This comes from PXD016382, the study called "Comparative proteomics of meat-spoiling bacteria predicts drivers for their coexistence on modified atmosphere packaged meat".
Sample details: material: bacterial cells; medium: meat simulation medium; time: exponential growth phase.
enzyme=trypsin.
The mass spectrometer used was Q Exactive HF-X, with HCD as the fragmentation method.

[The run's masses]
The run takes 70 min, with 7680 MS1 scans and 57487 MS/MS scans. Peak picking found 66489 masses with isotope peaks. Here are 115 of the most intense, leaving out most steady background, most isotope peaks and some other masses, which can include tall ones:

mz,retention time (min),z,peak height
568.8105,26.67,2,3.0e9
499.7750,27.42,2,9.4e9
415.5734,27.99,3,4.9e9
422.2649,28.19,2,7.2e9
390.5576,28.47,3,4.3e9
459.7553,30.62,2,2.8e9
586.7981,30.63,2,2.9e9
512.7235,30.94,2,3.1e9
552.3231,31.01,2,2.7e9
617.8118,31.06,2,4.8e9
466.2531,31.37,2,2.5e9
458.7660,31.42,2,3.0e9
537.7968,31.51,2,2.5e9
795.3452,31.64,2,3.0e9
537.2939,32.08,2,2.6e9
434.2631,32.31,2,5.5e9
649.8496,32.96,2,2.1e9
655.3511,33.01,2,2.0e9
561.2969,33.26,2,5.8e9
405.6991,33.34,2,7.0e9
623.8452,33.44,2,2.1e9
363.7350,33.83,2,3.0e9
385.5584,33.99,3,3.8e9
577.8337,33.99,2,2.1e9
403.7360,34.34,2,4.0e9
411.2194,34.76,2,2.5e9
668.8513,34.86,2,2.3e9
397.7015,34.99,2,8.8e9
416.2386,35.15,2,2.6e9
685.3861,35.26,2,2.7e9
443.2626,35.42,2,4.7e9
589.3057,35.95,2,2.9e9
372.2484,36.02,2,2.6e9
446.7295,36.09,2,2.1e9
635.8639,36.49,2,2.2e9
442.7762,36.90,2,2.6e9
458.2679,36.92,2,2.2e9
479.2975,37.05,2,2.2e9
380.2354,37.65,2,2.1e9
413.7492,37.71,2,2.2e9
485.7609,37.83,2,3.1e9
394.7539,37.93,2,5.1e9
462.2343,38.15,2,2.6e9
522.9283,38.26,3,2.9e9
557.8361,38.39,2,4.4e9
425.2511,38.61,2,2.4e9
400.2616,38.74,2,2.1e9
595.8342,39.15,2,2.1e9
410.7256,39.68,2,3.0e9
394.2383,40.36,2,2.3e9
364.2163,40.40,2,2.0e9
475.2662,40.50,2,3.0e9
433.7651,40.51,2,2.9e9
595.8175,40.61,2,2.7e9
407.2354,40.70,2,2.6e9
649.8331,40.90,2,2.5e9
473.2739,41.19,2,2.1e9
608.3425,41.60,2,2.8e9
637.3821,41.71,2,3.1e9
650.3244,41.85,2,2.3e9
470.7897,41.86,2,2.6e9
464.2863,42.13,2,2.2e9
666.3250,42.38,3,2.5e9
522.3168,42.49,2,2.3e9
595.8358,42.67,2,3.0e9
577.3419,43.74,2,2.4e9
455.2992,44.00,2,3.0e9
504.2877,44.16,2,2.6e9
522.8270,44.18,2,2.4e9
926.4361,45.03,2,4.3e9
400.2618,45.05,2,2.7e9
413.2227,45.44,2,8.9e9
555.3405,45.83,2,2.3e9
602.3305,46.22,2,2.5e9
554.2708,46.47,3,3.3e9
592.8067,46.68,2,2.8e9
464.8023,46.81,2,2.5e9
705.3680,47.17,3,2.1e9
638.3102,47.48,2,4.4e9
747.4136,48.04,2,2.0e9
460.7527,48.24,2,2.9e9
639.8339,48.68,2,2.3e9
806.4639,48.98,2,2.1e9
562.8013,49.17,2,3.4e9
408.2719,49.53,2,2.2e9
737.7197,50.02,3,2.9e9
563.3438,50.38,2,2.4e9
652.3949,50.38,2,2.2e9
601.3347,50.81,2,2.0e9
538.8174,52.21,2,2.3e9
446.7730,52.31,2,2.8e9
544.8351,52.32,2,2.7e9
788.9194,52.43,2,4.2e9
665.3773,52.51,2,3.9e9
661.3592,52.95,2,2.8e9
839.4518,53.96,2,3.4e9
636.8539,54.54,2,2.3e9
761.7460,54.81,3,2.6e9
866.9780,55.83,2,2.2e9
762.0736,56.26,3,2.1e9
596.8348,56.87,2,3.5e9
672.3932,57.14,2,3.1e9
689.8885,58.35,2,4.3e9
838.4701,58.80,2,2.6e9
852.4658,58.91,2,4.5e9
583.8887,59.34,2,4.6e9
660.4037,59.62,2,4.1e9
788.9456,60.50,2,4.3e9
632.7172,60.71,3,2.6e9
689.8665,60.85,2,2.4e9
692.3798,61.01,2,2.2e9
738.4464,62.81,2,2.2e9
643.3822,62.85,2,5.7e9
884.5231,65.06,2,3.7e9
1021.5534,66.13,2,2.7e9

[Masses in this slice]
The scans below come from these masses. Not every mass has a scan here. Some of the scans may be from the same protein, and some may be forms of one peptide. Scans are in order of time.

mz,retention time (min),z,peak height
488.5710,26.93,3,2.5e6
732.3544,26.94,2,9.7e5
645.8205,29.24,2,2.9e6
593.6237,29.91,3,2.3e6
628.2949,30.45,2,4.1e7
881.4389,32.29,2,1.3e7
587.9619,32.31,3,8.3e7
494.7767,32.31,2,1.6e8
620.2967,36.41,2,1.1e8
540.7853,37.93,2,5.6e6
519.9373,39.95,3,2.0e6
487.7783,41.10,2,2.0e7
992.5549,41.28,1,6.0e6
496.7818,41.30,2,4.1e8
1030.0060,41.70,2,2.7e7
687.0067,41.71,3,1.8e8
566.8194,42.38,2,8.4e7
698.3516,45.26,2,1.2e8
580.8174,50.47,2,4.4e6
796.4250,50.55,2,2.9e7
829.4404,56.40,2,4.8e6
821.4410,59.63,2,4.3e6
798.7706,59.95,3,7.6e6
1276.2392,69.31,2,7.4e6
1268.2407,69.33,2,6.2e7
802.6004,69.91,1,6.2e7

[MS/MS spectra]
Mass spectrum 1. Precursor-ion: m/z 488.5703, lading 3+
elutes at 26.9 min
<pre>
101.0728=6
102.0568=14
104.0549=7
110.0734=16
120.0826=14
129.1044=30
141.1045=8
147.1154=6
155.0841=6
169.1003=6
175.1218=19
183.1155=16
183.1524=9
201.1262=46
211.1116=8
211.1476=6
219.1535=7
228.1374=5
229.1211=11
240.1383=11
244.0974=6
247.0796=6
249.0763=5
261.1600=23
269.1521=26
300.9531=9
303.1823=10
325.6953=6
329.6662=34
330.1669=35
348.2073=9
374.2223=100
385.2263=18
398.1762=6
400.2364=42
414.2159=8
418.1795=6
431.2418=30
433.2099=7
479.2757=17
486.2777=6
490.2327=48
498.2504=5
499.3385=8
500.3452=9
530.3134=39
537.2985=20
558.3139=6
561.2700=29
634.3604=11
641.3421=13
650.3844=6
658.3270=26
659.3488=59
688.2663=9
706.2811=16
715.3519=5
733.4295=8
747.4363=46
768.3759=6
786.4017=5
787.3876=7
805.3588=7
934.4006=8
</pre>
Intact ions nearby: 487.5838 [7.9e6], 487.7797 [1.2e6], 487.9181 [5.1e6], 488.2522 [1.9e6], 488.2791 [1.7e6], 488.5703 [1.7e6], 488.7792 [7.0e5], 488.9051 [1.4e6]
Plausible peptides:
  MKEDDSVEVQQR, almost certain
Source protein: DUF1797 domain-containing protein (ykuJ, A0A1D2KYE3)
Marked peaks: 175.1218 -> y1; 303.1823 -> y2; 431.2418 -> y3; 530.3134 -> y4; 706.2811 -> b6; 805.3588 -> b7; 934.4006 -> b8; 414.2159 -> y3-NH3; 641.3421 -> y5-H2O; 658.3270 -> y11-NH3(2+); 244.0974 -> b4-NH3(2+); 688.2663 -> b6-H2O; 101.0728 -> Q immonium; 102.0568 -> E immonium; 104.0549 -> M immonium

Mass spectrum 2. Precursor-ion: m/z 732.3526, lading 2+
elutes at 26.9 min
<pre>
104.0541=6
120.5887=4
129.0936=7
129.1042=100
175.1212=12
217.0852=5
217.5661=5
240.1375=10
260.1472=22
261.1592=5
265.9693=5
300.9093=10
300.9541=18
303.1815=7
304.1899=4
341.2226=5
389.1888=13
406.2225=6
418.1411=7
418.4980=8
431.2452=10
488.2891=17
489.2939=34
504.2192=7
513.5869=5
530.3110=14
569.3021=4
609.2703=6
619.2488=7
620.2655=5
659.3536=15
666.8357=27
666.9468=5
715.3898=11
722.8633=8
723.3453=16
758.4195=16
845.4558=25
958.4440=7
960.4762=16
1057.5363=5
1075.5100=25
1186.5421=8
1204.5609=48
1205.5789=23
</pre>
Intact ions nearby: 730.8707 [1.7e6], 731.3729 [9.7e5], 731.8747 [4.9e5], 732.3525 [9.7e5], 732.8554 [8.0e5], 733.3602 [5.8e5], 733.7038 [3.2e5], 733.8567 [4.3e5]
Same neutral mass as scan 1, in a different charge state and at about the same time. Shared peaks include scan 1's y1, y2, y3 and y4.
Plausible peptides:
  MKEDDSVEVQQR, almost certain
Source protein: DUF1797 domain-containing protein (ykuJ, A0A1D2KYE3)
Marked peaks: 175.1212 -> y1; 303.1815 -> y2; 431.2452 -> y3; 530.3110 -> y4; 659.3536 -> y5; 758.4195 -> y6; 845.4558 -> y7; 960.4762 -> y8; 1075.5100 -> y9; 1204.5609 -> y10; 666.8357 -> y11(2+); 260.1472 -> b2; 389.1888 -> b3; 504.2192 -> b4; 619.2488 -> b5; 1186.5421 -> y10-H2O; 723.3453 -> precursor-H2O(2+); 104.0541 -> M immonium

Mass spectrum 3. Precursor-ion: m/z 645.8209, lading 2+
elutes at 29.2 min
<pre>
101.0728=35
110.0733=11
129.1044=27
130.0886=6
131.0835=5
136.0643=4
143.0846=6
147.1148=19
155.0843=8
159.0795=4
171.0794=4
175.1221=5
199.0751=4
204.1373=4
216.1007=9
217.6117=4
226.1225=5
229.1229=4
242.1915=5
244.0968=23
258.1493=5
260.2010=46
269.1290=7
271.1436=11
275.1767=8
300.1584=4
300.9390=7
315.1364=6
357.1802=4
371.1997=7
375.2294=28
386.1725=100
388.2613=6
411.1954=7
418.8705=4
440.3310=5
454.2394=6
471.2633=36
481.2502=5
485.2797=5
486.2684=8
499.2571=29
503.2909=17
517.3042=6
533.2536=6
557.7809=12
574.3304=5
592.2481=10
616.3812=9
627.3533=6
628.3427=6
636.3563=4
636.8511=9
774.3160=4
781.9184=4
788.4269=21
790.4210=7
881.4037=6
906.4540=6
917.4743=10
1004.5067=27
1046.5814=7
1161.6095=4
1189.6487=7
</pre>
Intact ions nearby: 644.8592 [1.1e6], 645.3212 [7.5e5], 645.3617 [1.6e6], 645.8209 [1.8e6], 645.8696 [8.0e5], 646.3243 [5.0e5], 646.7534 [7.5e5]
Plausible peptides:
  ASQSEGDVELQK, almost certain
Source protein: ATP-dependent Clp protease ATP-binding subunit ClpX (clpX, A0A1D2K6L5)
Marked peaks: 147.1148 -> y1; 275.1767 -> y2; 388.2613 -> y3; 517.3042 -> y4; 616.3812 -> y5; 788.4269 -> y7; 917.4743 -> y8; 1004.5067 -> y9; 159.0795 -> b2; 129.1044 -> y1-H2O; 130.0886 -> y1-NH3; 258.1493 -> y2-NH3; 557.7809 -> y10-H2O(2+); 269.1290 -> b3-H2O; 131.0835 -> a2; 101.0728 -> Q immonium

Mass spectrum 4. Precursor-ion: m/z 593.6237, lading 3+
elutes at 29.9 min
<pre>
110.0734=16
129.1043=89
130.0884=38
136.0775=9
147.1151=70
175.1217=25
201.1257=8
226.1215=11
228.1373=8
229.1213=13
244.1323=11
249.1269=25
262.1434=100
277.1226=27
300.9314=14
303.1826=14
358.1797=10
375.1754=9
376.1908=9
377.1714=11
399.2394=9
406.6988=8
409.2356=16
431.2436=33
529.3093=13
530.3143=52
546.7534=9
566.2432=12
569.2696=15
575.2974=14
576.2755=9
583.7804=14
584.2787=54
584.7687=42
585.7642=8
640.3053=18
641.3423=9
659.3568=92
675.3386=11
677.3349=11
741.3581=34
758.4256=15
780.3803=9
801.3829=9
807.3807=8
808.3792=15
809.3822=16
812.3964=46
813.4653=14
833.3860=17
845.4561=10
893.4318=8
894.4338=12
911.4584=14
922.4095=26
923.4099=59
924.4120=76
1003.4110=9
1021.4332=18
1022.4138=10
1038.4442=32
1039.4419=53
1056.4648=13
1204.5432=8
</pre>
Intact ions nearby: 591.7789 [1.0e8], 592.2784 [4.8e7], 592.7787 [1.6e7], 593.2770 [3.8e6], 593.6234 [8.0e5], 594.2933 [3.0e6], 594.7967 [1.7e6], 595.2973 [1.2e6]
Compared with scan 2, the neutral mass is about 315.16 Da heavier. Recurring here: that scan's y1, y2, y3, y4, y5, y6 and y7. Moved by the same mass: that scan's b2 to 575.2974 (b5 here).
Plausible peptides:
  LN(deam)AM(ox)KEDDSVEVQQR, almost certain
Source protein: DUF1797 domain-containing protein (ykuJ, A0A1D2KYE3)
Marked peaks: 175.1217 -> y1; 303.1826 -> y2; 431.2436 -> y3; 530.3143 -> y4; 659.3568 -> y5; 758.4256 -> y6; 845.4561 -> y7; 833.3860 -> y14(2+); 229.1213 -> b2; 575.2974 -> b5; 1021.4332 -> b9; 641.3423 -> y5-H2O; 801.3829 -> y14-CH4SO(2+); 1003.4110 -> b9-H2O; 201.1257 -> a2

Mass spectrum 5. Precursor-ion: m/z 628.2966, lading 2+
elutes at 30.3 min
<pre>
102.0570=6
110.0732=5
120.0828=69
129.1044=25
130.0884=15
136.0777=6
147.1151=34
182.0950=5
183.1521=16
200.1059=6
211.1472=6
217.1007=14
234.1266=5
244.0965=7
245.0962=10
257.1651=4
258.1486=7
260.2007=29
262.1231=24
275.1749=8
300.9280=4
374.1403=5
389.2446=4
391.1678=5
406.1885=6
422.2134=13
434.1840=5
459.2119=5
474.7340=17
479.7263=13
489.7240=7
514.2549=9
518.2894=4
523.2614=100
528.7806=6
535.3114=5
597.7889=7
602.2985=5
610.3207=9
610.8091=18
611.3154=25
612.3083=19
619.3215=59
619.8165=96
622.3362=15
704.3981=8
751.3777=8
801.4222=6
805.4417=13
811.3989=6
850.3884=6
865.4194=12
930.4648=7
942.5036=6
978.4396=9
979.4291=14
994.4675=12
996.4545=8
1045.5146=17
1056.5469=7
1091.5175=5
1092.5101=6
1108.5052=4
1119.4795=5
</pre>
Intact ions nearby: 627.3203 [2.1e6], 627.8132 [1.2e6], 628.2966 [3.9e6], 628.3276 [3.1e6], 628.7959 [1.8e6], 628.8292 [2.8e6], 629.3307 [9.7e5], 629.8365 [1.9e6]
Plausible peptides:
  FNENESLM(ox)QK, almost certain
Source protein: ATP-dependent Clp protease ATP-binding subunit ClpX (clpX, A0A1D2K6L5)
Marked peaks: 147.1151 -> y1; 275.1749 -> y2; 422.2134 -> y3; 622.3362 -> y5; 751.3777 -> y6; 865.4194 -> y7; 994.4675 -> y8; 1108.5052 -> y9; 262.1231 -> b2; 391.1678 -> b3; 129.1044 -> y1-H2O; 130.0884 -> y1-NH3; 257.1651 -> y2-H2O; 258.1486 -> y2-NH3; 801.4222 -> y7-CH4SO; 930.4648 -> y8-CH4SO; 245.0962 -> b2-NH3; 374.1403 -> b3-NH3; 234.1266 -> a2; 102.0570 -> E immonium; 120.0828 -> F immonium

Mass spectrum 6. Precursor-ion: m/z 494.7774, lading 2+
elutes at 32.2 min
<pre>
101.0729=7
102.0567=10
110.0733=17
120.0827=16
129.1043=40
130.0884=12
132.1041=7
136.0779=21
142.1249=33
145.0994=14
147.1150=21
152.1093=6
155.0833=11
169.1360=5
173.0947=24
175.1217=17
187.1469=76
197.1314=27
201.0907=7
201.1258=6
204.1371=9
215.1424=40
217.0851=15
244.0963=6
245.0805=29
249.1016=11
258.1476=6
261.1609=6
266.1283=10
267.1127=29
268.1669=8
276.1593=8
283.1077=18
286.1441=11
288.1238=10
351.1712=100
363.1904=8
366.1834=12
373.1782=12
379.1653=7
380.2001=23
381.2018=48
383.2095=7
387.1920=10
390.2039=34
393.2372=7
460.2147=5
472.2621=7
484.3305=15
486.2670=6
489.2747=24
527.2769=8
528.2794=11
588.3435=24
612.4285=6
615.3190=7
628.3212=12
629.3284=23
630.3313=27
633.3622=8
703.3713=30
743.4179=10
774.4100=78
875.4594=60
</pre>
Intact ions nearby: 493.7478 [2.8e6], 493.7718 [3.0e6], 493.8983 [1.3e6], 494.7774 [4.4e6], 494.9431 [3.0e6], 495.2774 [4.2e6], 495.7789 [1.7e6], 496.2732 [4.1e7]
Plausible peptides:
  ITADVVNEK, almost certain
Source protein: ATP-dependent Clp protease ATP-binding subunit ClpX (clpX, A0A1D2K6L5)
Marked peaks: 147.1150 -> y1; 276.1593 -> y2; 390.2039 -> y3; 489.2747 -> y4; 588.3435 -> y5; 703.3713 -> y6; 774.4100 -> y7; 875.4594 -> y8; 215.1424 -> b2; 129.1043 -> y1-H2O; 130.0884 -> y1-NH3; 258.1476 -> y2-H2O; 373.1782 -> y3-NH3; 197.1314 -> b2-H2O; 268.1669 -> b3-H2O; 187.1469 -> a2; 486.2670 -> precursor-NH3(2+); 286.1441 -> ADV internal; 288.1238 -> TAD internal; 387.1920 -> TADV internal; 102.0567 -> E immonium

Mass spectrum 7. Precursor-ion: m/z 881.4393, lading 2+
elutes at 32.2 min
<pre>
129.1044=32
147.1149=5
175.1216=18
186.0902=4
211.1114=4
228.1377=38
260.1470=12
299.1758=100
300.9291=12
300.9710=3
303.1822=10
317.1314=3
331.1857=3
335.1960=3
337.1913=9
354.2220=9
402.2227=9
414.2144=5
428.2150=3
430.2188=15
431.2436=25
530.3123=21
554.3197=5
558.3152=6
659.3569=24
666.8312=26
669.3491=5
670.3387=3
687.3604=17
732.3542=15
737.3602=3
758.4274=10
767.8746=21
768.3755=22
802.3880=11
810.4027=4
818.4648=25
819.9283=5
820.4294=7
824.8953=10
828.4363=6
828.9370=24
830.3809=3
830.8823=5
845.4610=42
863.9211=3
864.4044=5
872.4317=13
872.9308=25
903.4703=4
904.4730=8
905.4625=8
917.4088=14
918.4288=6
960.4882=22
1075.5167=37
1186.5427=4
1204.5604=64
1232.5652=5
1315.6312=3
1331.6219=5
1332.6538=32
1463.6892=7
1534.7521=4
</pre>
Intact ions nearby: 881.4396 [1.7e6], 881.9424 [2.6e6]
Relative to scan 2, the neutral mass is about 298.17 Da heavier. Shared peaks include that scan's y4, y5, y6, y7, y8, y9, y10 and y11(2+). Moved by the same mass: that scan's b2 to 558.3152 (b5 here), b3 to 687.3604 (b6 here), b4 to 802.3880 (b7 here), b5 to 917.4088 (b8 here).
Plausible peptides:
  LNAMKEDDSVEVQQR, almost certain
Source protein: DUF1797 domain-containing protein (ykuJ, A0A1D2KYE3)
Marked peaks: 175.1216 -> y1; 303.1822 -> y2; 431.2436 -> y3; 530.3123 -> y4; 659.3569 -> y5; 758.4274 -> y6; 845.4610 -> y7; 960.4882 -> y8; 1075.5167 -> y9; 1204.5604 -> y10; 1332.6538 -> y11; 666.8312 -> y11(2+); 1463.6892 -> y12; 732.3542 -> y12(2+); 1534.7521 -> y13; 767.8746 -> y13(2+); 824.8953 -> y14(2+); 228.1377 -> b2; 299.1758 -> b3; 430.2188 -> b4; 558.3152 -> b5; 687.3604 -> b6; 802.3880 -> b7; 917.4088 -> b8; 1232.5652 -> b11; 414.2144 -> y3-NH3; 828.4363 -> y7-NH3; 1186.5427 -> y10-H2O; 1315.6312 -> y11-NH3; 211.1114 -> b2-NH3; 669.3491 -> b6-H2O; 670.3387 -> b6-NH3; 402.2227 -> a4; 872.4317 -> precursor-H2O(2+); 872.9308 -> precursor-NH3(2+); 186.0902 -> NA internal; 260.1470 -> MK internal; 317.1314 -> NAM internal; 331.1857 -> AMK internal; 768.3755 -> y13(2+) 13C

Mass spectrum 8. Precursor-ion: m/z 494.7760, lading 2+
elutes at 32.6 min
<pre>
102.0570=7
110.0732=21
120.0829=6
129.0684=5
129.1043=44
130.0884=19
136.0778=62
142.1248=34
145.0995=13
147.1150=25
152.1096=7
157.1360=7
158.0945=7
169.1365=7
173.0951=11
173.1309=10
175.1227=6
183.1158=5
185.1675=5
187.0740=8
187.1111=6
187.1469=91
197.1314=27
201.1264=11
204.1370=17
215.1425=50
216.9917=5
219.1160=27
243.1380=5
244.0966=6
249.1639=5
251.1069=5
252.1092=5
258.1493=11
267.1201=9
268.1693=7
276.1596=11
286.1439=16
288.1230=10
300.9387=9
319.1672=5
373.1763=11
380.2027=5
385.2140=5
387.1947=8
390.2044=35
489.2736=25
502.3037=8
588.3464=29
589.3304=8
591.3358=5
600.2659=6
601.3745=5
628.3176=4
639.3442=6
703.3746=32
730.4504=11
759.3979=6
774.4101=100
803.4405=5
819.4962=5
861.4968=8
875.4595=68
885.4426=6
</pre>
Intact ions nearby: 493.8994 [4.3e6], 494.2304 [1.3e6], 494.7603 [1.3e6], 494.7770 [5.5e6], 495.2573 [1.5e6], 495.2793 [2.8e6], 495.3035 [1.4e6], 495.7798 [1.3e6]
The same precursor as scan 6 and at about the same time. Shared peaks include scan 6's y1, y2, y3, y4, y5, y6, y7 and y8.
Plausible peptides:
  ITADVVNEK, almost certain
Source protein: ATP-dependent Clp protease ATP-binding subunit ClpX (clpX, A0A1D2K6L5)
Marked peaks: 147.1150 -> y1; 276.1596 -> y2; 390.2044 -> y3; 489.2736 -> y4; 588.3464 -> y5; 703.3746 -> y6; 774.4101 -> y7; 875.4595 -> y8; 215.1425 -> b2; 129.1043 -> y1-H2O; 130.0884 -> y1-NH3; 258.1493 -> y2-H2O; 373.1763 -> y3-NH3; 197.1314 -> b2-H2O; 268.1693 -> b3-H2O; 187.1469 -> a2; 145.0995 -> TA-CO internal; 173.0951 -> TA internal; 187.0740 -> AD internal; 244.0966 -> NE internal; 286.1439 -> ADV internal; 288.1230 -> TAD internal; 385.2140 -> ADVV internal; 387.1947 -> TADV internal; 102.0570 -> E immonium

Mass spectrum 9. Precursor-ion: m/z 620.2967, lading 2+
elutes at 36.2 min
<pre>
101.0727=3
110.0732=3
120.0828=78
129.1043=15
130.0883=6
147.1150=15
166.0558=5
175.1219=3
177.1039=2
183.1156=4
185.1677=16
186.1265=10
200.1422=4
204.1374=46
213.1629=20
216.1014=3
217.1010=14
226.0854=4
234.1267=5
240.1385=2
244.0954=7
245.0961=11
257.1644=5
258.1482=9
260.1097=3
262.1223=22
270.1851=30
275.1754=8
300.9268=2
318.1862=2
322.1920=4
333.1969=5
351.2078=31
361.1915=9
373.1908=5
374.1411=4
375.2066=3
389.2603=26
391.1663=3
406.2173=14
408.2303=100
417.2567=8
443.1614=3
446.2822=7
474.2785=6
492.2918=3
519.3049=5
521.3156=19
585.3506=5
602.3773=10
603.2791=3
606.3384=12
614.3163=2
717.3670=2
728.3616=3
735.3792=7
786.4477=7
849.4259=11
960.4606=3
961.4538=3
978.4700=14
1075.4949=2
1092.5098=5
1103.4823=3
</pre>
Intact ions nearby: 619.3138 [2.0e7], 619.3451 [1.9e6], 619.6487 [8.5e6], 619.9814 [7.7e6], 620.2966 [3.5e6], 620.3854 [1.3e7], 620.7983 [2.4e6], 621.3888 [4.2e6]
Against scan 5, this peptide measures about 16.00 Da lighter. Recurring here: that scan's b2, b3, y1 and y2. Shifted by that mass: scan 5's y3 to 406.2173, y5 to 606.3384, y6 to 735.3792, y7 to 849.4259, y8 to 978.4700.
Plausible peptides:
  FNENESLMQK, almost certain
Source protein: ATP-dependent Clp protease ATP-binding subunit ClpX (clpX, A0A1D2K6L5)
Marked peaks: 147.1150 -> y1; 275.1754 -> y2; 406.2173 -> y3; 519.3049 -> y4; 606.3384 -> y5; 735.3792 -> y6; 849.4259 -> y7; 978.4700 -> y8; 1092.5098 -> y9; 262.1223 -> b2; 391.1663 -> b3; 129.1043 -> y1-H2O; 130.0883 -> y1-NH3; 257.1644 -> y2-H2O; 258.1482 -> y2-NH3; 717.3670 -> y6-H2O; 960.4606 -> y8-H2O; 1075.4949 -> y9-NH3; 245.0961 -> b2-NH3; 374.1411 -> b3-NH3; 234.1267 -> a2; 101.0727 -> Q immonium; 120.0828 -> F immonium

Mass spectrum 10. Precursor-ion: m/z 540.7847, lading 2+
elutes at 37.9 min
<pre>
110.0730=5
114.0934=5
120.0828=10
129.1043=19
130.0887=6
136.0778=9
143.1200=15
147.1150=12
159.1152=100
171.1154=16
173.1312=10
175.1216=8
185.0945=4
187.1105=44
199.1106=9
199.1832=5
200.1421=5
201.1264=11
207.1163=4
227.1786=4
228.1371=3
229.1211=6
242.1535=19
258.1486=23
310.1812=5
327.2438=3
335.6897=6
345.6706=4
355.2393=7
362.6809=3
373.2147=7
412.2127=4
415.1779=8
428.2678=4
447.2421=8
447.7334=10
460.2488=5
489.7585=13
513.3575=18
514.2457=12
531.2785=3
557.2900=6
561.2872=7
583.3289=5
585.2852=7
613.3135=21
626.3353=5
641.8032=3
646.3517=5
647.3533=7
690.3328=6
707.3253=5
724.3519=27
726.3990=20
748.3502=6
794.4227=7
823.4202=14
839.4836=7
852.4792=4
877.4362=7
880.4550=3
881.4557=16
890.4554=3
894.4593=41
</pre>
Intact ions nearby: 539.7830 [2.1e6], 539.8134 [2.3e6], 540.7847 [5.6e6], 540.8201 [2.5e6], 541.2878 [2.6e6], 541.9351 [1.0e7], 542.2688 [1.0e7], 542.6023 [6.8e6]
Plausible peptides:
  SVAVYNHYK, almost certain
Source protein: ATP-dependent Clp protease ATP-binding subunit ClpX (clpX, A0A1D2K6L5)
Marked peaks: 147.1150 -> y1; 310.1812 -> y2; 447.2421 -> y3; 561.2872 -> y4; 724.3519 -> y5; 362.6809 -> y5(2+); 823.4202 -> y6; 412.2127 -> y6(2+); 894.4593 -> y7; 447.7334 -> y7(2+); 187.1105 -> b2; 258.1486 -> b3; 129.1043 -> y1-H2O; 130.0887 -> y1-NH3; 707.3253 -> y5-NH3; 877.4362 -> y7-NH3; 159.1152 -> a2; 143.1200 -> VA-CO internal; 171.1154 -> VA internal; 415.1779 -> YNH internal; 514.2457 -> VYNH internal; 110.0730 -> H immonium; 136.0778 -> Y immonium

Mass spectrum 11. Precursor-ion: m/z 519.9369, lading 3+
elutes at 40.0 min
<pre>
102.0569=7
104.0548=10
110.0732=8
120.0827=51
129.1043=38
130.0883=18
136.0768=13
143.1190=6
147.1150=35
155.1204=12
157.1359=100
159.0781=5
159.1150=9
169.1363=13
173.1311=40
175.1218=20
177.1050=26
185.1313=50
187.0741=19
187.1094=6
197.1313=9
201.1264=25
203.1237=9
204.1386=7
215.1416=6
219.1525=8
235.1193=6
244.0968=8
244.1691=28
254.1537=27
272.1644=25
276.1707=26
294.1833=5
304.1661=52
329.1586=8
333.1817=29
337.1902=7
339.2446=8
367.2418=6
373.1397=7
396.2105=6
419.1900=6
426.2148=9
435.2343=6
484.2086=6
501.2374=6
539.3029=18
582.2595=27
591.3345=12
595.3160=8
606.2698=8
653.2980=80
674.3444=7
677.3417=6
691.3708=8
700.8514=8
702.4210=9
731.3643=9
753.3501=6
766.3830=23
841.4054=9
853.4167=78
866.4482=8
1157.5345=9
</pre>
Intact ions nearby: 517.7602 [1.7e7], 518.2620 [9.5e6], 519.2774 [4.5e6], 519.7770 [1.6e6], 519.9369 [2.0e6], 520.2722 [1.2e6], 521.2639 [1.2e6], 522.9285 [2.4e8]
Plausible peptides:
  HPNQEFIQIDTSK picked at isotope +1, less likely
Source protein: ATP-dependent Clp protease ATP-binding subunit ClpX (clpX, A0A1D2K6L5), if the peptide is right
Marked peaks: 147.1150 -> y1; 691.3708 -> y6; 235.1193 -> b2; 606.2698 -> b5; 130.0883 -> y1-NH3; 674.3444 -> y6-NH3; 110.0732 -> H immonium; 120.0827 -> F immonium

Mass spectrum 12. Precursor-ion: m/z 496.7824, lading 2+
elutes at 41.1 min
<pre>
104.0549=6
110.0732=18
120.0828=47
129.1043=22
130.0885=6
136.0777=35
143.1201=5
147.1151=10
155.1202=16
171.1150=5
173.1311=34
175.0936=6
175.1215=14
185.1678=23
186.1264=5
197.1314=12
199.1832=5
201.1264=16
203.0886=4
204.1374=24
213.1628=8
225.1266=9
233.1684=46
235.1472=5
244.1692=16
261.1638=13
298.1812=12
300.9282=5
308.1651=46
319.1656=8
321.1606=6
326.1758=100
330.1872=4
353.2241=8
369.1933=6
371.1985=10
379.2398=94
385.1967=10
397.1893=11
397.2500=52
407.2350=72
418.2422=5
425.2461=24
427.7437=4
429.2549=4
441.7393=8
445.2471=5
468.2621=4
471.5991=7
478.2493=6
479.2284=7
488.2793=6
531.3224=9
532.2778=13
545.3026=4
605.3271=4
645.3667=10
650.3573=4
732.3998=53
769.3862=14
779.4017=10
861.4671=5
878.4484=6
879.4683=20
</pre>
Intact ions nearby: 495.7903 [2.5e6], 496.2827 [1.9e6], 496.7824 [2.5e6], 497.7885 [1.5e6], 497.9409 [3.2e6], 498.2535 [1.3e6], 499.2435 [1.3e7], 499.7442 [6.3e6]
Plausible peptides:
  IFSLSSNPK, almost certain
Source protein: Ribose-phosphate pyrophosphokinase (prs, A0A1D2M0D6)
Marked peaks: 147.1151 -> y1; 244.1692 -> y2; 445.2471 -> y4; 532.2778 -> y5; 645.3667 -> y6; 732.3998 -> y7; 879.4683 -> y8; 261.1638 -> b2; 129.1043 -> y1-H2O; 130.0885 -> y1-NH3; 861.4671 -> y8-H2O; 330.1872 -> b3-H2O; 233.1684 -> a2; 120.0828 -> F immonium

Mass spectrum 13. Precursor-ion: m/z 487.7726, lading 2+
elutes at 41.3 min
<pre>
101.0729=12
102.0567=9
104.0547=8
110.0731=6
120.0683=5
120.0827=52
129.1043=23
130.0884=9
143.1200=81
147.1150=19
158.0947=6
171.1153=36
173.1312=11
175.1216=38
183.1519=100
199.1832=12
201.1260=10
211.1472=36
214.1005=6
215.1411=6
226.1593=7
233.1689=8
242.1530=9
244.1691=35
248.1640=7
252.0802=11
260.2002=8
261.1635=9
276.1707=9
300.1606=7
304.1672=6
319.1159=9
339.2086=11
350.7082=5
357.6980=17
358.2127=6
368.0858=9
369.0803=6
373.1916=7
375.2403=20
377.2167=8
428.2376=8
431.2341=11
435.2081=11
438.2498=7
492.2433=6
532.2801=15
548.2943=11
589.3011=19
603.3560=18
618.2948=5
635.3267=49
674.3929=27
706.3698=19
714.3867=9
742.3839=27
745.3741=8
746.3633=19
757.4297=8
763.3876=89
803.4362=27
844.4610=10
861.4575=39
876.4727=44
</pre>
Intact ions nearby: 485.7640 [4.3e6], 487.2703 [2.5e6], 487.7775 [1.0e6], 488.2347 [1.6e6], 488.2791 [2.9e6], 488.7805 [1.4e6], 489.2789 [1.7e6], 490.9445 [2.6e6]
Plausible peptides:
  PLQSLMER picked at isotope +1, highly likely
Source protein: Aminopeptidase (BTBSAS_200005, A0A1D2L015)
Marked peaks: 175.1216 -> y1; 304.1672 -> y2; 435.2081 -> y3; 548.2943 -> y4; 635.3267 -> y5; 763.3876 -> y6; 876.4727 -> y7; 211.1472 -> b2; 339.2086 -> b3; 158.0947 -> y1-NH3; 618.2948 -> y5-NH3; 745.3741 -> y6-H2O; 746.3633 -> y6-NH3; 373.1916 -> y6-H2O(2+); 183.1519 -> a2; 101.0729 -> Q immonium; 102.0567 -> E immonium; 104.0547 -> M immonium

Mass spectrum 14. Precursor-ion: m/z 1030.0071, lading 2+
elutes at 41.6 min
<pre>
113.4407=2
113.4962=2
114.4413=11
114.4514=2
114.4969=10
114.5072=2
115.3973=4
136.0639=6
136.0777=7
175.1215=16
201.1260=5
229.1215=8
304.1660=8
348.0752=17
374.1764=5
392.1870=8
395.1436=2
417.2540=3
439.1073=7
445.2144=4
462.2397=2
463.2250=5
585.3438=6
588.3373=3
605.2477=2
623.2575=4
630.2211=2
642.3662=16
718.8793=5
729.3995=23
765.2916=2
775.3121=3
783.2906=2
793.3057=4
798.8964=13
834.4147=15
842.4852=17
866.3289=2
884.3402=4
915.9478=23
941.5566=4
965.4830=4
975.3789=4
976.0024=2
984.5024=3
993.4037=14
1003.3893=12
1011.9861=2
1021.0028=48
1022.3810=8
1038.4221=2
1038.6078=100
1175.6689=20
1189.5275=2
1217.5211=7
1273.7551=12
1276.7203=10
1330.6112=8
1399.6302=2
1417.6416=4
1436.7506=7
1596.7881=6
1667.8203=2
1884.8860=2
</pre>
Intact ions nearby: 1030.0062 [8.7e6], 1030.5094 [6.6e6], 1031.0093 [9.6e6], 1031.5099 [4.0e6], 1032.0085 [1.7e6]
Plausible peptides:
  EVYAC(cam)C(cam)THPVLSGPAIER, almost certain
Source protein: Ribose-phosphate pyrophosphokinase (prs, A0A1D2M0D6)
Marked peaks: 175.1215 -> y1; 304.1660 -> y2; 417.2540 -> y3; 585.3438 -> y5; 642.3662 -> y6; 729.3995 -> y7; 842.4852 -> y8; 941.5566 -> y9; 1038.6078 -> y10; 1175.6689 -> y11; 588.3373 -> y11(2+); 1276.7203 -> y12; 1436.7506 -> y13; 718.8793 -> y13(2+); 1596.7881 -> y14; 798.8964 -> y14(2+); 1667.8203 -> y15; 834.4147 -> y15(2+); 915.9478 -> y16(2+); 965.4830 -> y17(2+); 229.1215 -> b2; 392.1870 -> b3; 463.2250 -> b4; 623.2575 -> b5; 783.2906 -> b6; 884.3402 -> b7; 1217.5211 -> b10; 1330.6112 -> b11; 1417.6416 -> b12; 1884.8860 -> b17; 374.1764 -> b3-H2O; 445.2144 -> b4-H2O; 605.2477 -> b5-H2O; 866.3289 -> b7-H2O; 1003.3893 -> b8-H2O; 1399.6302 -> b12-H2O; 201.1260 -> a2; 1189.5275 -> a10; 1021.0028 -> precursor-H2O(2+); 395.1436 -> YAC(cam) internal; 136.0777 -> Y immonium

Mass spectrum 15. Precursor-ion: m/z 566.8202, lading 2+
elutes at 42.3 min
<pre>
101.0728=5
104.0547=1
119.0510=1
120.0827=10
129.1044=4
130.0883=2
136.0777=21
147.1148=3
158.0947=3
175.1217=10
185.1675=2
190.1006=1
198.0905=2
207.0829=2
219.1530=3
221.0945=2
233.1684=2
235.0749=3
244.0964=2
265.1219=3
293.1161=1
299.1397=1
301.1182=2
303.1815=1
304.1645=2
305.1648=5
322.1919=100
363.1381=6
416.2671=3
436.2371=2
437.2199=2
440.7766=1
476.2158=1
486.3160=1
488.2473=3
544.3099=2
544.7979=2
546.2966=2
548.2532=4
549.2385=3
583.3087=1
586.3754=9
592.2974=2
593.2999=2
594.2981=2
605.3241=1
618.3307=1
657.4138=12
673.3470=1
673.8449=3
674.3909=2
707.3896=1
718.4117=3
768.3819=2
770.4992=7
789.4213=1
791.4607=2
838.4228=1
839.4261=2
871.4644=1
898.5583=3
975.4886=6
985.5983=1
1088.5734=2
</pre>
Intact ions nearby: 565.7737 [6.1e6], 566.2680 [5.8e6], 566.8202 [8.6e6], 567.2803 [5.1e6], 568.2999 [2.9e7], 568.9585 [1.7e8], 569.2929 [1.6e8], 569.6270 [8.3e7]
Plausible peptides:
  M(ox)SQLAGIIQR, almost certain
Source protein: DUF1797 domain-containing protein (ykuJ, A0A1D2KYE3)
Marked peaks: 175.1217 -> y1; 303.1815 -> y2; 416.2671 -> y3; 586.3754 -> y5; 657.4138 -> y6; 770.4992 -> y7; 898.5583 -> y8; 985.5983 -> y9; 235.0749 -> b2; 363.1381 -> b3; 158.0947 -> y1-NH3; 299.1397 -> b3-CH4SO; 207.0829 -> a2; 101.0728 -> Q immonium; 104.0547 -> M immonium
Likely also present: YGDQFIGEDKLEER, 3+, precursor 566.94. Ions: 221.0945 -> b2; 304.1645 -> y2; 546.2966 -> y4; 674.3909 -> y5; 789.4213 -> y6; 975.4886 -> y8; 1088.5734 -> y9

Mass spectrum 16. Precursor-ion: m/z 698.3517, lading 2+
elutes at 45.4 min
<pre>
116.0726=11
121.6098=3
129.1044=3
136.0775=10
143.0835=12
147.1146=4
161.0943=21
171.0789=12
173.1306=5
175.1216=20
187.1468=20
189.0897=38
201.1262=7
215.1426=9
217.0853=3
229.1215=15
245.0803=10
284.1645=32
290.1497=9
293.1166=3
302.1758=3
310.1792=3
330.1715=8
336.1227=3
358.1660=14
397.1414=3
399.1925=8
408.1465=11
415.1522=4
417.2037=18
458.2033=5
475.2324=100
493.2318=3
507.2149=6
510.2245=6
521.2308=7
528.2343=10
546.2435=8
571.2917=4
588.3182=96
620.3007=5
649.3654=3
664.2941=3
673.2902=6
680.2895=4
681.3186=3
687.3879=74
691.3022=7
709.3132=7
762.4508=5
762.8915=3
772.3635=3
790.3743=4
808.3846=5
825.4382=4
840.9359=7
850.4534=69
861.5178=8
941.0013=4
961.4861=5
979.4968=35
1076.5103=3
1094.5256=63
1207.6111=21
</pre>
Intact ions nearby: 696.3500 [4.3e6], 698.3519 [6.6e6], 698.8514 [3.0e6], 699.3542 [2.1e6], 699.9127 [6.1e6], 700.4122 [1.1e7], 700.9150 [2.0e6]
Plausible peptides:
  STLDEYVIGQDR, almost certain
Source protein: ATP-dependent Clp protease ATP-binding subunit ClpX (clpX, A0A1D2K6L5)
Marked peaks: 175.1216 -> y1; 290.1497 -> y2; 475.2324 -> y4; 588.3182 -> y5; 687.3879 -> y6; 850.4534 -> y7; 979.4968 -> y8; 1094.5256 -> y9; 1207.6111 -> y10; 189.0897 -> b2; 302.1758 -> b3; 417.2037 -> b4; 546.2435 -> b5; 709.3132 -> b6; 808.3846 -> b7; 458.2033 -> y4-NH3; 571.2917 -> y5-NH3; 961.4861 -> y8-H2O; 1076.5103 -> y9-H2O; 171.0789 -> b2-H2O; 284.1645 -> b3-H2O; 399.1925 -> b4-H2O; 528.2343 -> b5-H2O; 691.3022 -> b6-H2O; 790.3743 -> b7-H2O; 161.0943 -> a2; 681.3186 -> a6; 187.1468 -> TL-CO internal; 201.1262 -> LD-CO internal; 215.1426 -> TL internal; 217.0853 -> DE-CO internal; 229.1215 -> LD internal; 245.0803 -> DE internal; 293.1166 -> EY internal; 330.1715 -> TLD internal; 358.1660 -> LDE internal; 408.1465 -> DEY internal; 507.2149 -> DEYV internal; 521.2308 -> LDEY internal; 136.0775 -> Y immonium

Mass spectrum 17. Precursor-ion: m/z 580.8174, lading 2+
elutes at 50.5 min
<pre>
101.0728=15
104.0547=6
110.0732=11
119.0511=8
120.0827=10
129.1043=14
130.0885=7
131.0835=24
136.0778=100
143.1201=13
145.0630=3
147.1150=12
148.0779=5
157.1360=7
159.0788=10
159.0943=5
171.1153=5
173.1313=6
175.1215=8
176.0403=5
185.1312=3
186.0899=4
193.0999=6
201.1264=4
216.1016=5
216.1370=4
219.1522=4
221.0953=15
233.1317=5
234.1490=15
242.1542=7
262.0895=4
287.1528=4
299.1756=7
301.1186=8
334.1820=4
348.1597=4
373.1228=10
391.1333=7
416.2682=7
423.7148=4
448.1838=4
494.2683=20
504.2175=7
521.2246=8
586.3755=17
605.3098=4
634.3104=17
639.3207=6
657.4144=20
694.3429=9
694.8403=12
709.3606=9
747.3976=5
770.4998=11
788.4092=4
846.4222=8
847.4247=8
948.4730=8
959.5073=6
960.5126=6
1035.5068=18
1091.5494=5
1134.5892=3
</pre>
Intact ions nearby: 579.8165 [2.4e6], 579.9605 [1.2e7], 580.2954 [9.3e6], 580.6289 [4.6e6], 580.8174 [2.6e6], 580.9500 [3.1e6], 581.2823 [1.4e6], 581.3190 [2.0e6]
Relative to scan 15, the neutral mass is about 27.99 Da heavier. Recurring here: scan 15's y1, y3, y5, y6 and y7. Moved by the same mass: that scan's b3 to 391.1333.
Plausible peptides:
  (fo)-M(ox)SQLAGIIQR, more likely than not
  M(ox)S(fo)QLAGIIQR, less likely
Source protein: DUF1797 domain-containing protein (ykuJ, A0A1D2KYE3)
Marked peaks, taking the likeliest candidate: 175.1215 -> y1; 416.2682 -> y3; 586.3755 -> y5; 657.4144 -> y6; 770.4998 -> y7; 176.0403 -> b1; 391.1333 -> b3; 504.2175 -> b4; 373.1228 -> b3-H2O; 101.0728 -> Q immonium; 104.0547 -> M immonium

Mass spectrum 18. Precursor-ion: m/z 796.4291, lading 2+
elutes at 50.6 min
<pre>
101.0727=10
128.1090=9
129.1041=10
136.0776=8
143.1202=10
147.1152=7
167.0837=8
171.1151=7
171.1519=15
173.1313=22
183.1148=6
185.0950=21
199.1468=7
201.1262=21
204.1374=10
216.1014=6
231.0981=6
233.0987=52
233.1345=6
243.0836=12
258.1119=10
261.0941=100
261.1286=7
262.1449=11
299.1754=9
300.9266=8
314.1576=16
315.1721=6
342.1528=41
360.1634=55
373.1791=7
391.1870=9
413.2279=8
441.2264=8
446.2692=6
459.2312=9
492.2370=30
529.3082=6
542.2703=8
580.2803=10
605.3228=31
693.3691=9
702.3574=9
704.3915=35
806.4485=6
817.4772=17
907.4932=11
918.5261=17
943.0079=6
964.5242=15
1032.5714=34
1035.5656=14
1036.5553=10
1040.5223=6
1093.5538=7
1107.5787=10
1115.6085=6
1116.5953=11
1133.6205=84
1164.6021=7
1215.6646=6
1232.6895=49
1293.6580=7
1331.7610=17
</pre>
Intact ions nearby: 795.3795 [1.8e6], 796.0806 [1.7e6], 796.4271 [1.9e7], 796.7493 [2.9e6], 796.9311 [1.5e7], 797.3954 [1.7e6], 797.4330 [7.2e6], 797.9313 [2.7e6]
Plausible peptides:
  EMVVTNTIVLTEDK, almost certain
Source protein: Ribose-phosphate pyrophosphokinase (prs, A0A1D2M0D6)
Marked peaks: 147.1152 -> y1; 262.1449 -> y2; 391.1870 -> y3; 492.2370 -> y4; 605.3228 -> y5; 704.3915 -> y6; 817.4772 -> y7; 918.5261 -> y8; 1032.5714 -> y9; 1133.6205 -> y10; 1232.6895 -> y11; 1331.7610 -> y12; 261.0941 -> b2; 360.1634 -> b3; 459.2312 -> b4; 129.1041 -> y1-H2O; 373.1791 -> y3-H2O; 1115.6085 -> y10-H2O; 1116.5953 -> y10-NH3; 1215.6646 -> y11-NH3; 243.0836 -> b2-H2O; 342.1528 -> b3-H2O; 441.2264 -> b4-H2O; 542.2703 -> b5-H2O; 233.0987 -> a2; 171.1519 -> VV-CO internal; 173.1313 -> VT-CO internal; 183.1148 -> VT-H2O internal; 199.1468 -> VV internal; 201.1262 -> VT internal; 216.1014 -> TN internal; 315.1721 -> VTN internal
Likely also present: AVQEEAGTILSQMSK, 2+, precursor 796.42. Ions: 171.1151 -> b2; 299.1754 -> b3; 580.2803 -> y5; 693.3691 -> y6; 964.5242 -> y9; 1035.5656 -> y10; 1164.6021 -> y11; 1293.6580 -> y12

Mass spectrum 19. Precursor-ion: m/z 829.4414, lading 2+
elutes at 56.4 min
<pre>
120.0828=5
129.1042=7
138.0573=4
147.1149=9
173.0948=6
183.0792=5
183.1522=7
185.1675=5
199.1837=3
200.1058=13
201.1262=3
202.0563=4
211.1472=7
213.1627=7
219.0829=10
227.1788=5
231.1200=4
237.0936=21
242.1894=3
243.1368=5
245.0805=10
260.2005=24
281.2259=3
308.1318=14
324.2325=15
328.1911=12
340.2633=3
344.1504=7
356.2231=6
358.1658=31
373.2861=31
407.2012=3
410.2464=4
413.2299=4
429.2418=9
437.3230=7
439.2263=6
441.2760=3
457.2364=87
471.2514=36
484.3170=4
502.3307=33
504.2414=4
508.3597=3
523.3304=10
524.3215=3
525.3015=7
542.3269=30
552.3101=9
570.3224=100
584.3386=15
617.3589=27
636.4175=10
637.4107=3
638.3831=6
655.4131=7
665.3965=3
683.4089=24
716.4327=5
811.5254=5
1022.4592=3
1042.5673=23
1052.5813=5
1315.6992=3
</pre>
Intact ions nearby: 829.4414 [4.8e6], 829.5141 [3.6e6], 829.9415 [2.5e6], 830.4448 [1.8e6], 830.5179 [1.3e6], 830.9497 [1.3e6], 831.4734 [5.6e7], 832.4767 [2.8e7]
Plausible peptides:
  AQPILILNDGSEVAM(ox)A, highly likely
Source protein: ATP-dependent Clp protease ATP-binding subunit ClpX (clpX, A0A1D2K6L5)
Marked peaks: 237.0936 -> y2; 308.1318 -> y3; 407.2012 -> y4; 1022.4592 -> y10; 200.1058 -> b2; 410.2464 -> b4; 523.3304 -> b5; 636.4175 -> b6; 173.0948 -> y2-CH4SO; 219.0829 -> y2-H2O; 183.0792 -> b2-NH3

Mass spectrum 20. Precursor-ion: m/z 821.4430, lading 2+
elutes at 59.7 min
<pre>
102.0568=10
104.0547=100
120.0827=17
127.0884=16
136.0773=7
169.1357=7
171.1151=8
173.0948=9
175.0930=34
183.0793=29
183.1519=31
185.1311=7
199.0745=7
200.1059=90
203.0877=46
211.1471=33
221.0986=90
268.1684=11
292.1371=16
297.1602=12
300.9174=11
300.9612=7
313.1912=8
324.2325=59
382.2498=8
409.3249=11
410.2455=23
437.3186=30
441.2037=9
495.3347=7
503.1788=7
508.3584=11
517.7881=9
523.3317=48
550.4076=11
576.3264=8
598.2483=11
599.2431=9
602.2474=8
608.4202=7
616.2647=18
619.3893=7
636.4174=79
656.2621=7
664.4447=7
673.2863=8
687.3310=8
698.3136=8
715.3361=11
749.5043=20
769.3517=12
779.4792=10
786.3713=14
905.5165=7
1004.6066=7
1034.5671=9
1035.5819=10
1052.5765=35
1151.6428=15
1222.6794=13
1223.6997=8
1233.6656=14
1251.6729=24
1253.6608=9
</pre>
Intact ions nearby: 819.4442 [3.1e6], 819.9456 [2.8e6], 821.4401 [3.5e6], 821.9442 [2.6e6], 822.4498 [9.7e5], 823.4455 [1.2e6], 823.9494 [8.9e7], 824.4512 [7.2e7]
Relative to scan 19, the neutral mass is about 16.00 Da lighter. Recurring here: that scan's b2, b4, b5 and b6. Shifted by that mass: scan 19's y2 to 221.0986, y3 to 292.1371.
Plausible peptides:
  AQPILILNDGSEVAMA, almost certain
Source protein: ATP-dependent Clp protease ATP-binding subunit ClpX (clpX, A0A1D2K6L5)
Marked peaks: 221.0986 -> y2; 292.1371 -> y3; 200.1059 -> b2; 297.1602 -> b3; 410.2455 -> b4; 523.3317 -> b5; 636.4174 -> b6; 749.5043 -> b7; 1251.6729 -> b12; 203.0877 -> y2-H2O; 183.0793 -> b2-NH3; 619.3893 -> b6-NH3; 1233.6656 -> b12-H2O; 382.2498 -> a4; 495.3347 -> a5; 608.4202 -> a6; 171.1151 -> VA internal; 183.1519 -> PI-CO internal; 211.1471 -> PI internal; 324.2325 -> PIL internal; 437.3186 -> PILI internal; 550.4076 -> PILIL internal; 664.4447 -> PILILN internal; 102.0568 -> E immonium; 104.0547 -> M immonium

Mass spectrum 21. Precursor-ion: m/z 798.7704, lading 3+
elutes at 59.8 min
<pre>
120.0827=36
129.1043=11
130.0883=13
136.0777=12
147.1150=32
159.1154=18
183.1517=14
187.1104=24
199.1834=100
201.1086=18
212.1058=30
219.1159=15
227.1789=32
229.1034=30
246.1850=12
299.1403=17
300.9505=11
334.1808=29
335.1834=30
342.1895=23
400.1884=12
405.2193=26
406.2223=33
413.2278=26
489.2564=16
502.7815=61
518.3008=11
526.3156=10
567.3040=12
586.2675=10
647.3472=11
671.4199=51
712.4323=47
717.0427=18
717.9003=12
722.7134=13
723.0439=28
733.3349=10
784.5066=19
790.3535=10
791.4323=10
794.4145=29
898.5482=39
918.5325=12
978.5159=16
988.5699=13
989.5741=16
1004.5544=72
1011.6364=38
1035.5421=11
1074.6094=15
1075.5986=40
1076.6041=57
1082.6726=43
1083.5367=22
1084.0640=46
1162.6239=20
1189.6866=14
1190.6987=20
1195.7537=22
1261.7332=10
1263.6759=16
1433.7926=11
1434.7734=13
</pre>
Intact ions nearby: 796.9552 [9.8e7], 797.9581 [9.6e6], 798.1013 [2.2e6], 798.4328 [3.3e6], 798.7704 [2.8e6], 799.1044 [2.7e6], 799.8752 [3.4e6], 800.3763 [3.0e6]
Plausible peptides: no peptide assigned

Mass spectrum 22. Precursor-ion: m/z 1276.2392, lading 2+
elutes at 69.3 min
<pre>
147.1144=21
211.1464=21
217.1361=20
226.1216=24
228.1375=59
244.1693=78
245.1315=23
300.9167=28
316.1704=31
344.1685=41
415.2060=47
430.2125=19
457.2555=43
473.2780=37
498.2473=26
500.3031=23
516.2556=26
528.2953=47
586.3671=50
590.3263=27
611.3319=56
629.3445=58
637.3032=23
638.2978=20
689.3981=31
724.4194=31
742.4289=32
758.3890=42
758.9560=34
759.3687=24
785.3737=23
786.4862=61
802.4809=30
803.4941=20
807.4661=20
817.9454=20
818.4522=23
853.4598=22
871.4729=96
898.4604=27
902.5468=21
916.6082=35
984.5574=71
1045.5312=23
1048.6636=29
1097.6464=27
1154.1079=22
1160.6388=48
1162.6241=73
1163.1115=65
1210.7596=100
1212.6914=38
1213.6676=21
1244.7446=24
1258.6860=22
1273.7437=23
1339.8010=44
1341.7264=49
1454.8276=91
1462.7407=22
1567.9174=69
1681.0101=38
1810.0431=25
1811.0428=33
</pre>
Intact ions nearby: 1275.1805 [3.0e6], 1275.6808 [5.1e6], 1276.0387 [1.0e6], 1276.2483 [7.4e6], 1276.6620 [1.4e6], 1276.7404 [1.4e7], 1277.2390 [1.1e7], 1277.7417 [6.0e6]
Plausible peptides:
  LPVM(ox)ATLELLDEPTLISILTQPK, almost certain
Source protein: ATP-dependent Clp protease ATP-binding subunit ClpX (clpX, A0A1D2K6L5)
Marked peaks: 147.1144 -> y1; 244.1693 -> y2; 473.2780 -> y4; 586.3671 -> y5; 786.4862 -> y7; 1210.7596 -> y11; 1339.8010 -> y12; 1454.8276 -> y13; 1567.9174 -> y14; 1681.0101 -> y15; 1810.0431 -> y16; 211.1464 -> b2; 457.2555 -> b4; 528.2953 -> b5; 629.3445 -> b6; 742.4289 -> b7; 871.4729 -> b8; 984.5574 -> b9; 1097.6464 -> b10; 1212.6914 -> b11; 1341.7264 -> b12; 611.3319 -> b6-H2O; 724.4194 -> b7-H2O; 853.4598 -> b8-H2O; 226.1216 -> QP internal; 344.1685 -> PVM(ox) internal; 415.2060 -> PVM(ox)A internal; 516.2556 -> PVM(ox)AT internal; 1811.0428 -> y16 13C

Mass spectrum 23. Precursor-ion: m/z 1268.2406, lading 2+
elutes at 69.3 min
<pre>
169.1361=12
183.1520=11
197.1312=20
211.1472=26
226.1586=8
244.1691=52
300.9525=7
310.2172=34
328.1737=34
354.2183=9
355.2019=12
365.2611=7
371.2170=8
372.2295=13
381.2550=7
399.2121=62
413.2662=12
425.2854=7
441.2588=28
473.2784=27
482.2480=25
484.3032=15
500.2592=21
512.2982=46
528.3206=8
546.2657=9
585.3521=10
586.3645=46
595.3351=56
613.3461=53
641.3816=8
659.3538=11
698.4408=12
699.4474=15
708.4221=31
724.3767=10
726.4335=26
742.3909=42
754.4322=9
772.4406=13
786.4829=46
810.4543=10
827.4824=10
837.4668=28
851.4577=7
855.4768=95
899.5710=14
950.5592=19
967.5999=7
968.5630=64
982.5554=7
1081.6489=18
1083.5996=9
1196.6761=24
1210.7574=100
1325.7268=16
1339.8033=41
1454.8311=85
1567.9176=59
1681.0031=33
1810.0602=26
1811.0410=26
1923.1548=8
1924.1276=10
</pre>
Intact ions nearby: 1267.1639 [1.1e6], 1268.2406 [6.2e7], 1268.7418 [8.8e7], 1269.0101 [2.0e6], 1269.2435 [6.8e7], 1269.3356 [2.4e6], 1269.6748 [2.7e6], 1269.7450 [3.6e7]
Against scan 22, this peptide measures about 16.00 Da lighter. The peaks in common include scan 22's y5, y7, y11, y12, y13, y14, y15 and y16. Moved by the same mass: that scan's b4 to 441.2588, b5 to 512.2982, b6 to 613.3461, b7 to 726.4335, b8 to 855.4768.
Plausible peptides:
  LPVMATLELLDEPTLISILTQPK, almost certain
Source protein: ATP-dependent Clp protease ATP-binding subunit ClpX (clpX, A0A1D2K6L5)
Marked peaks: 244.1691 -> y2; 372.2295 -> y3; 473.2784 -> y4; 586.3645 -> y5; 699.4474 -> y6; 786.4829 -> y7; 899.5710 -> y8; 1210.7574 -> y11; 1339.8033 -> y12; 1454.8311 -> y13; 1567.9176 -> y14; 1681.0031 -> y15; 1810.0602 -> y16; 211.1472 -> b2; 310.2172 -> b3; 441.2588 -> b4; 512.2982 -> b5; 613.3461 -> b6; 726.4335 -> b7; 855.4768 -> b8; 968.5630 -> b9; 1081.6489 -> b10; 1196.6761 -> b11; 1325.7268 -> b12; 226.1586 -> y2-H2O; 354.2183 -> y3-H2O; 355.2019 -> y3-NH3; 595.3351 -> b6-H2O; 708.4221 -> b7-H2O; 837.4668 -> b8-H2O; 950.5592 -> b9-H2O; 183.1520 -> a2; 413.2662 -> a4; 484.3032 -> a5; 585.3521 -> a6; 698.4408 -> a7; 827.4824 -> a8; 169.1361 -> PV-CO internal; 197.1312 -> PV internal; 328.1737 -> PVM internal; 399.2121 -> PVMA internal; 425.2854 -> PTLI internal; 500.2592 -> PVMAT internal

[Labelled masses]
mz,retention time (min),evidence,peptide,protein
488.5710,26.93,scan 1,MKEDDSVEVQQR,ykuJ
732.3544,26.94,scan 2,MKEDDSVEVQQR,ykuJ
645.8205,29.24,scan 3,ASQSEGDVELQK,clpX
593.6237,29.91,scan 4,LN(deam)AM(ox)KEDDSVEVQQR,ykuJ
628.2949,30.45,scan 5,FNENESLM(ox)QK,clpX
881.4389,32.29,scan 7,LNAMKEDDSVEVQQR,ykuJ
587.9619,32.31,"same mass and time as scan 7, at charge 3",LNAMKEDDSVEVQQR,ykuJ
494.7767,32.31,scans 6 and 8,ITADVVNEK,clpX
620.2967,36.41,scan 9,FNENESLMQK,clpX
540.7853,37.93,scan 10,SVAVYNHYK,clpX
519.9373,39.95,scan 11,HPNQEFIQIDTSK picked at isotope +1 (only a guess),"clpX, if the peptide is right"
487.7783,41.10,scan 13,PLQSLMER picked at isotope +1,Aminopeptidase (A0A1D2L015)
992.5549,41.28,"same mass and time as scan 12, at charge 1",IFSLSSNPK,prs
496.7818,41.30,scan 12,IFSLSSNPK,prs
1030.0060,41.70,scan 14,EVYAC(cam)C(cam)THPVLSGPAIER,prs
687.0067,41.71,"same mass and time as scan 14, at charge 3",EVYAC(cam)C(cam)THPVLSGPAIER,prs
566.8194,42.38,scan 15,M(ox)SQLAGIIQR,ykuJ
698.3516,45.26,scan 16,STLDEYVIGQDR,clpX
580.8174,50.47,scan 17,(fo)-M(ox)SQLAGIIQR (site uncertain),ykuJ
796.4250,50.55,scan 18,EMVVTNTIVLTEDK,prs
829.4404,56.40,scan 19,AQPILILNDGSEVAM(ox)A,clpX
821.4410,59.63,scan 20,AQPILILNDGSEVAMA,clpX
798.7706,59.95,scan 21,unassigned,-
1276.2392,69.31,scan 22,LPVM(ox)ATLELLDEPTLISILTQPK,clpX
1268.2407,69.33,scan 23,LPVMATLELLDEPTLISILTQPK,clpX
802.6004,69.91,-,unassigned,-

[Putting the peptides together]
- Scans 1, 2, 4, 7, 15 and 17: 3 peptides of DUF1797 domain-containing protein (ykuJ, A0A1D2KYE3). These scans cover residues 1-25 of its 77 residues.
- Scans 3, 5, 6, 8, 9, 10, 16, 19, 20, 22 and 23: 7 peptides of ATP-dependent Clp protease ATP-binding subunit ClpX (clpX, A0A1D2K6L5). These scans cover residues 69-80, 86-94, 100-111, 275-284, 303-325 and 393-417 of its 417 residues. Scan 11 may belong here too.
- Scans 12, 14 and 18: 3 peptides of Ribose-phosphate pyrophosphokinase (prs, A0A1D2M0D6). These scans cover residues 12-20, 248-265 and 273-286 of its 318 residues.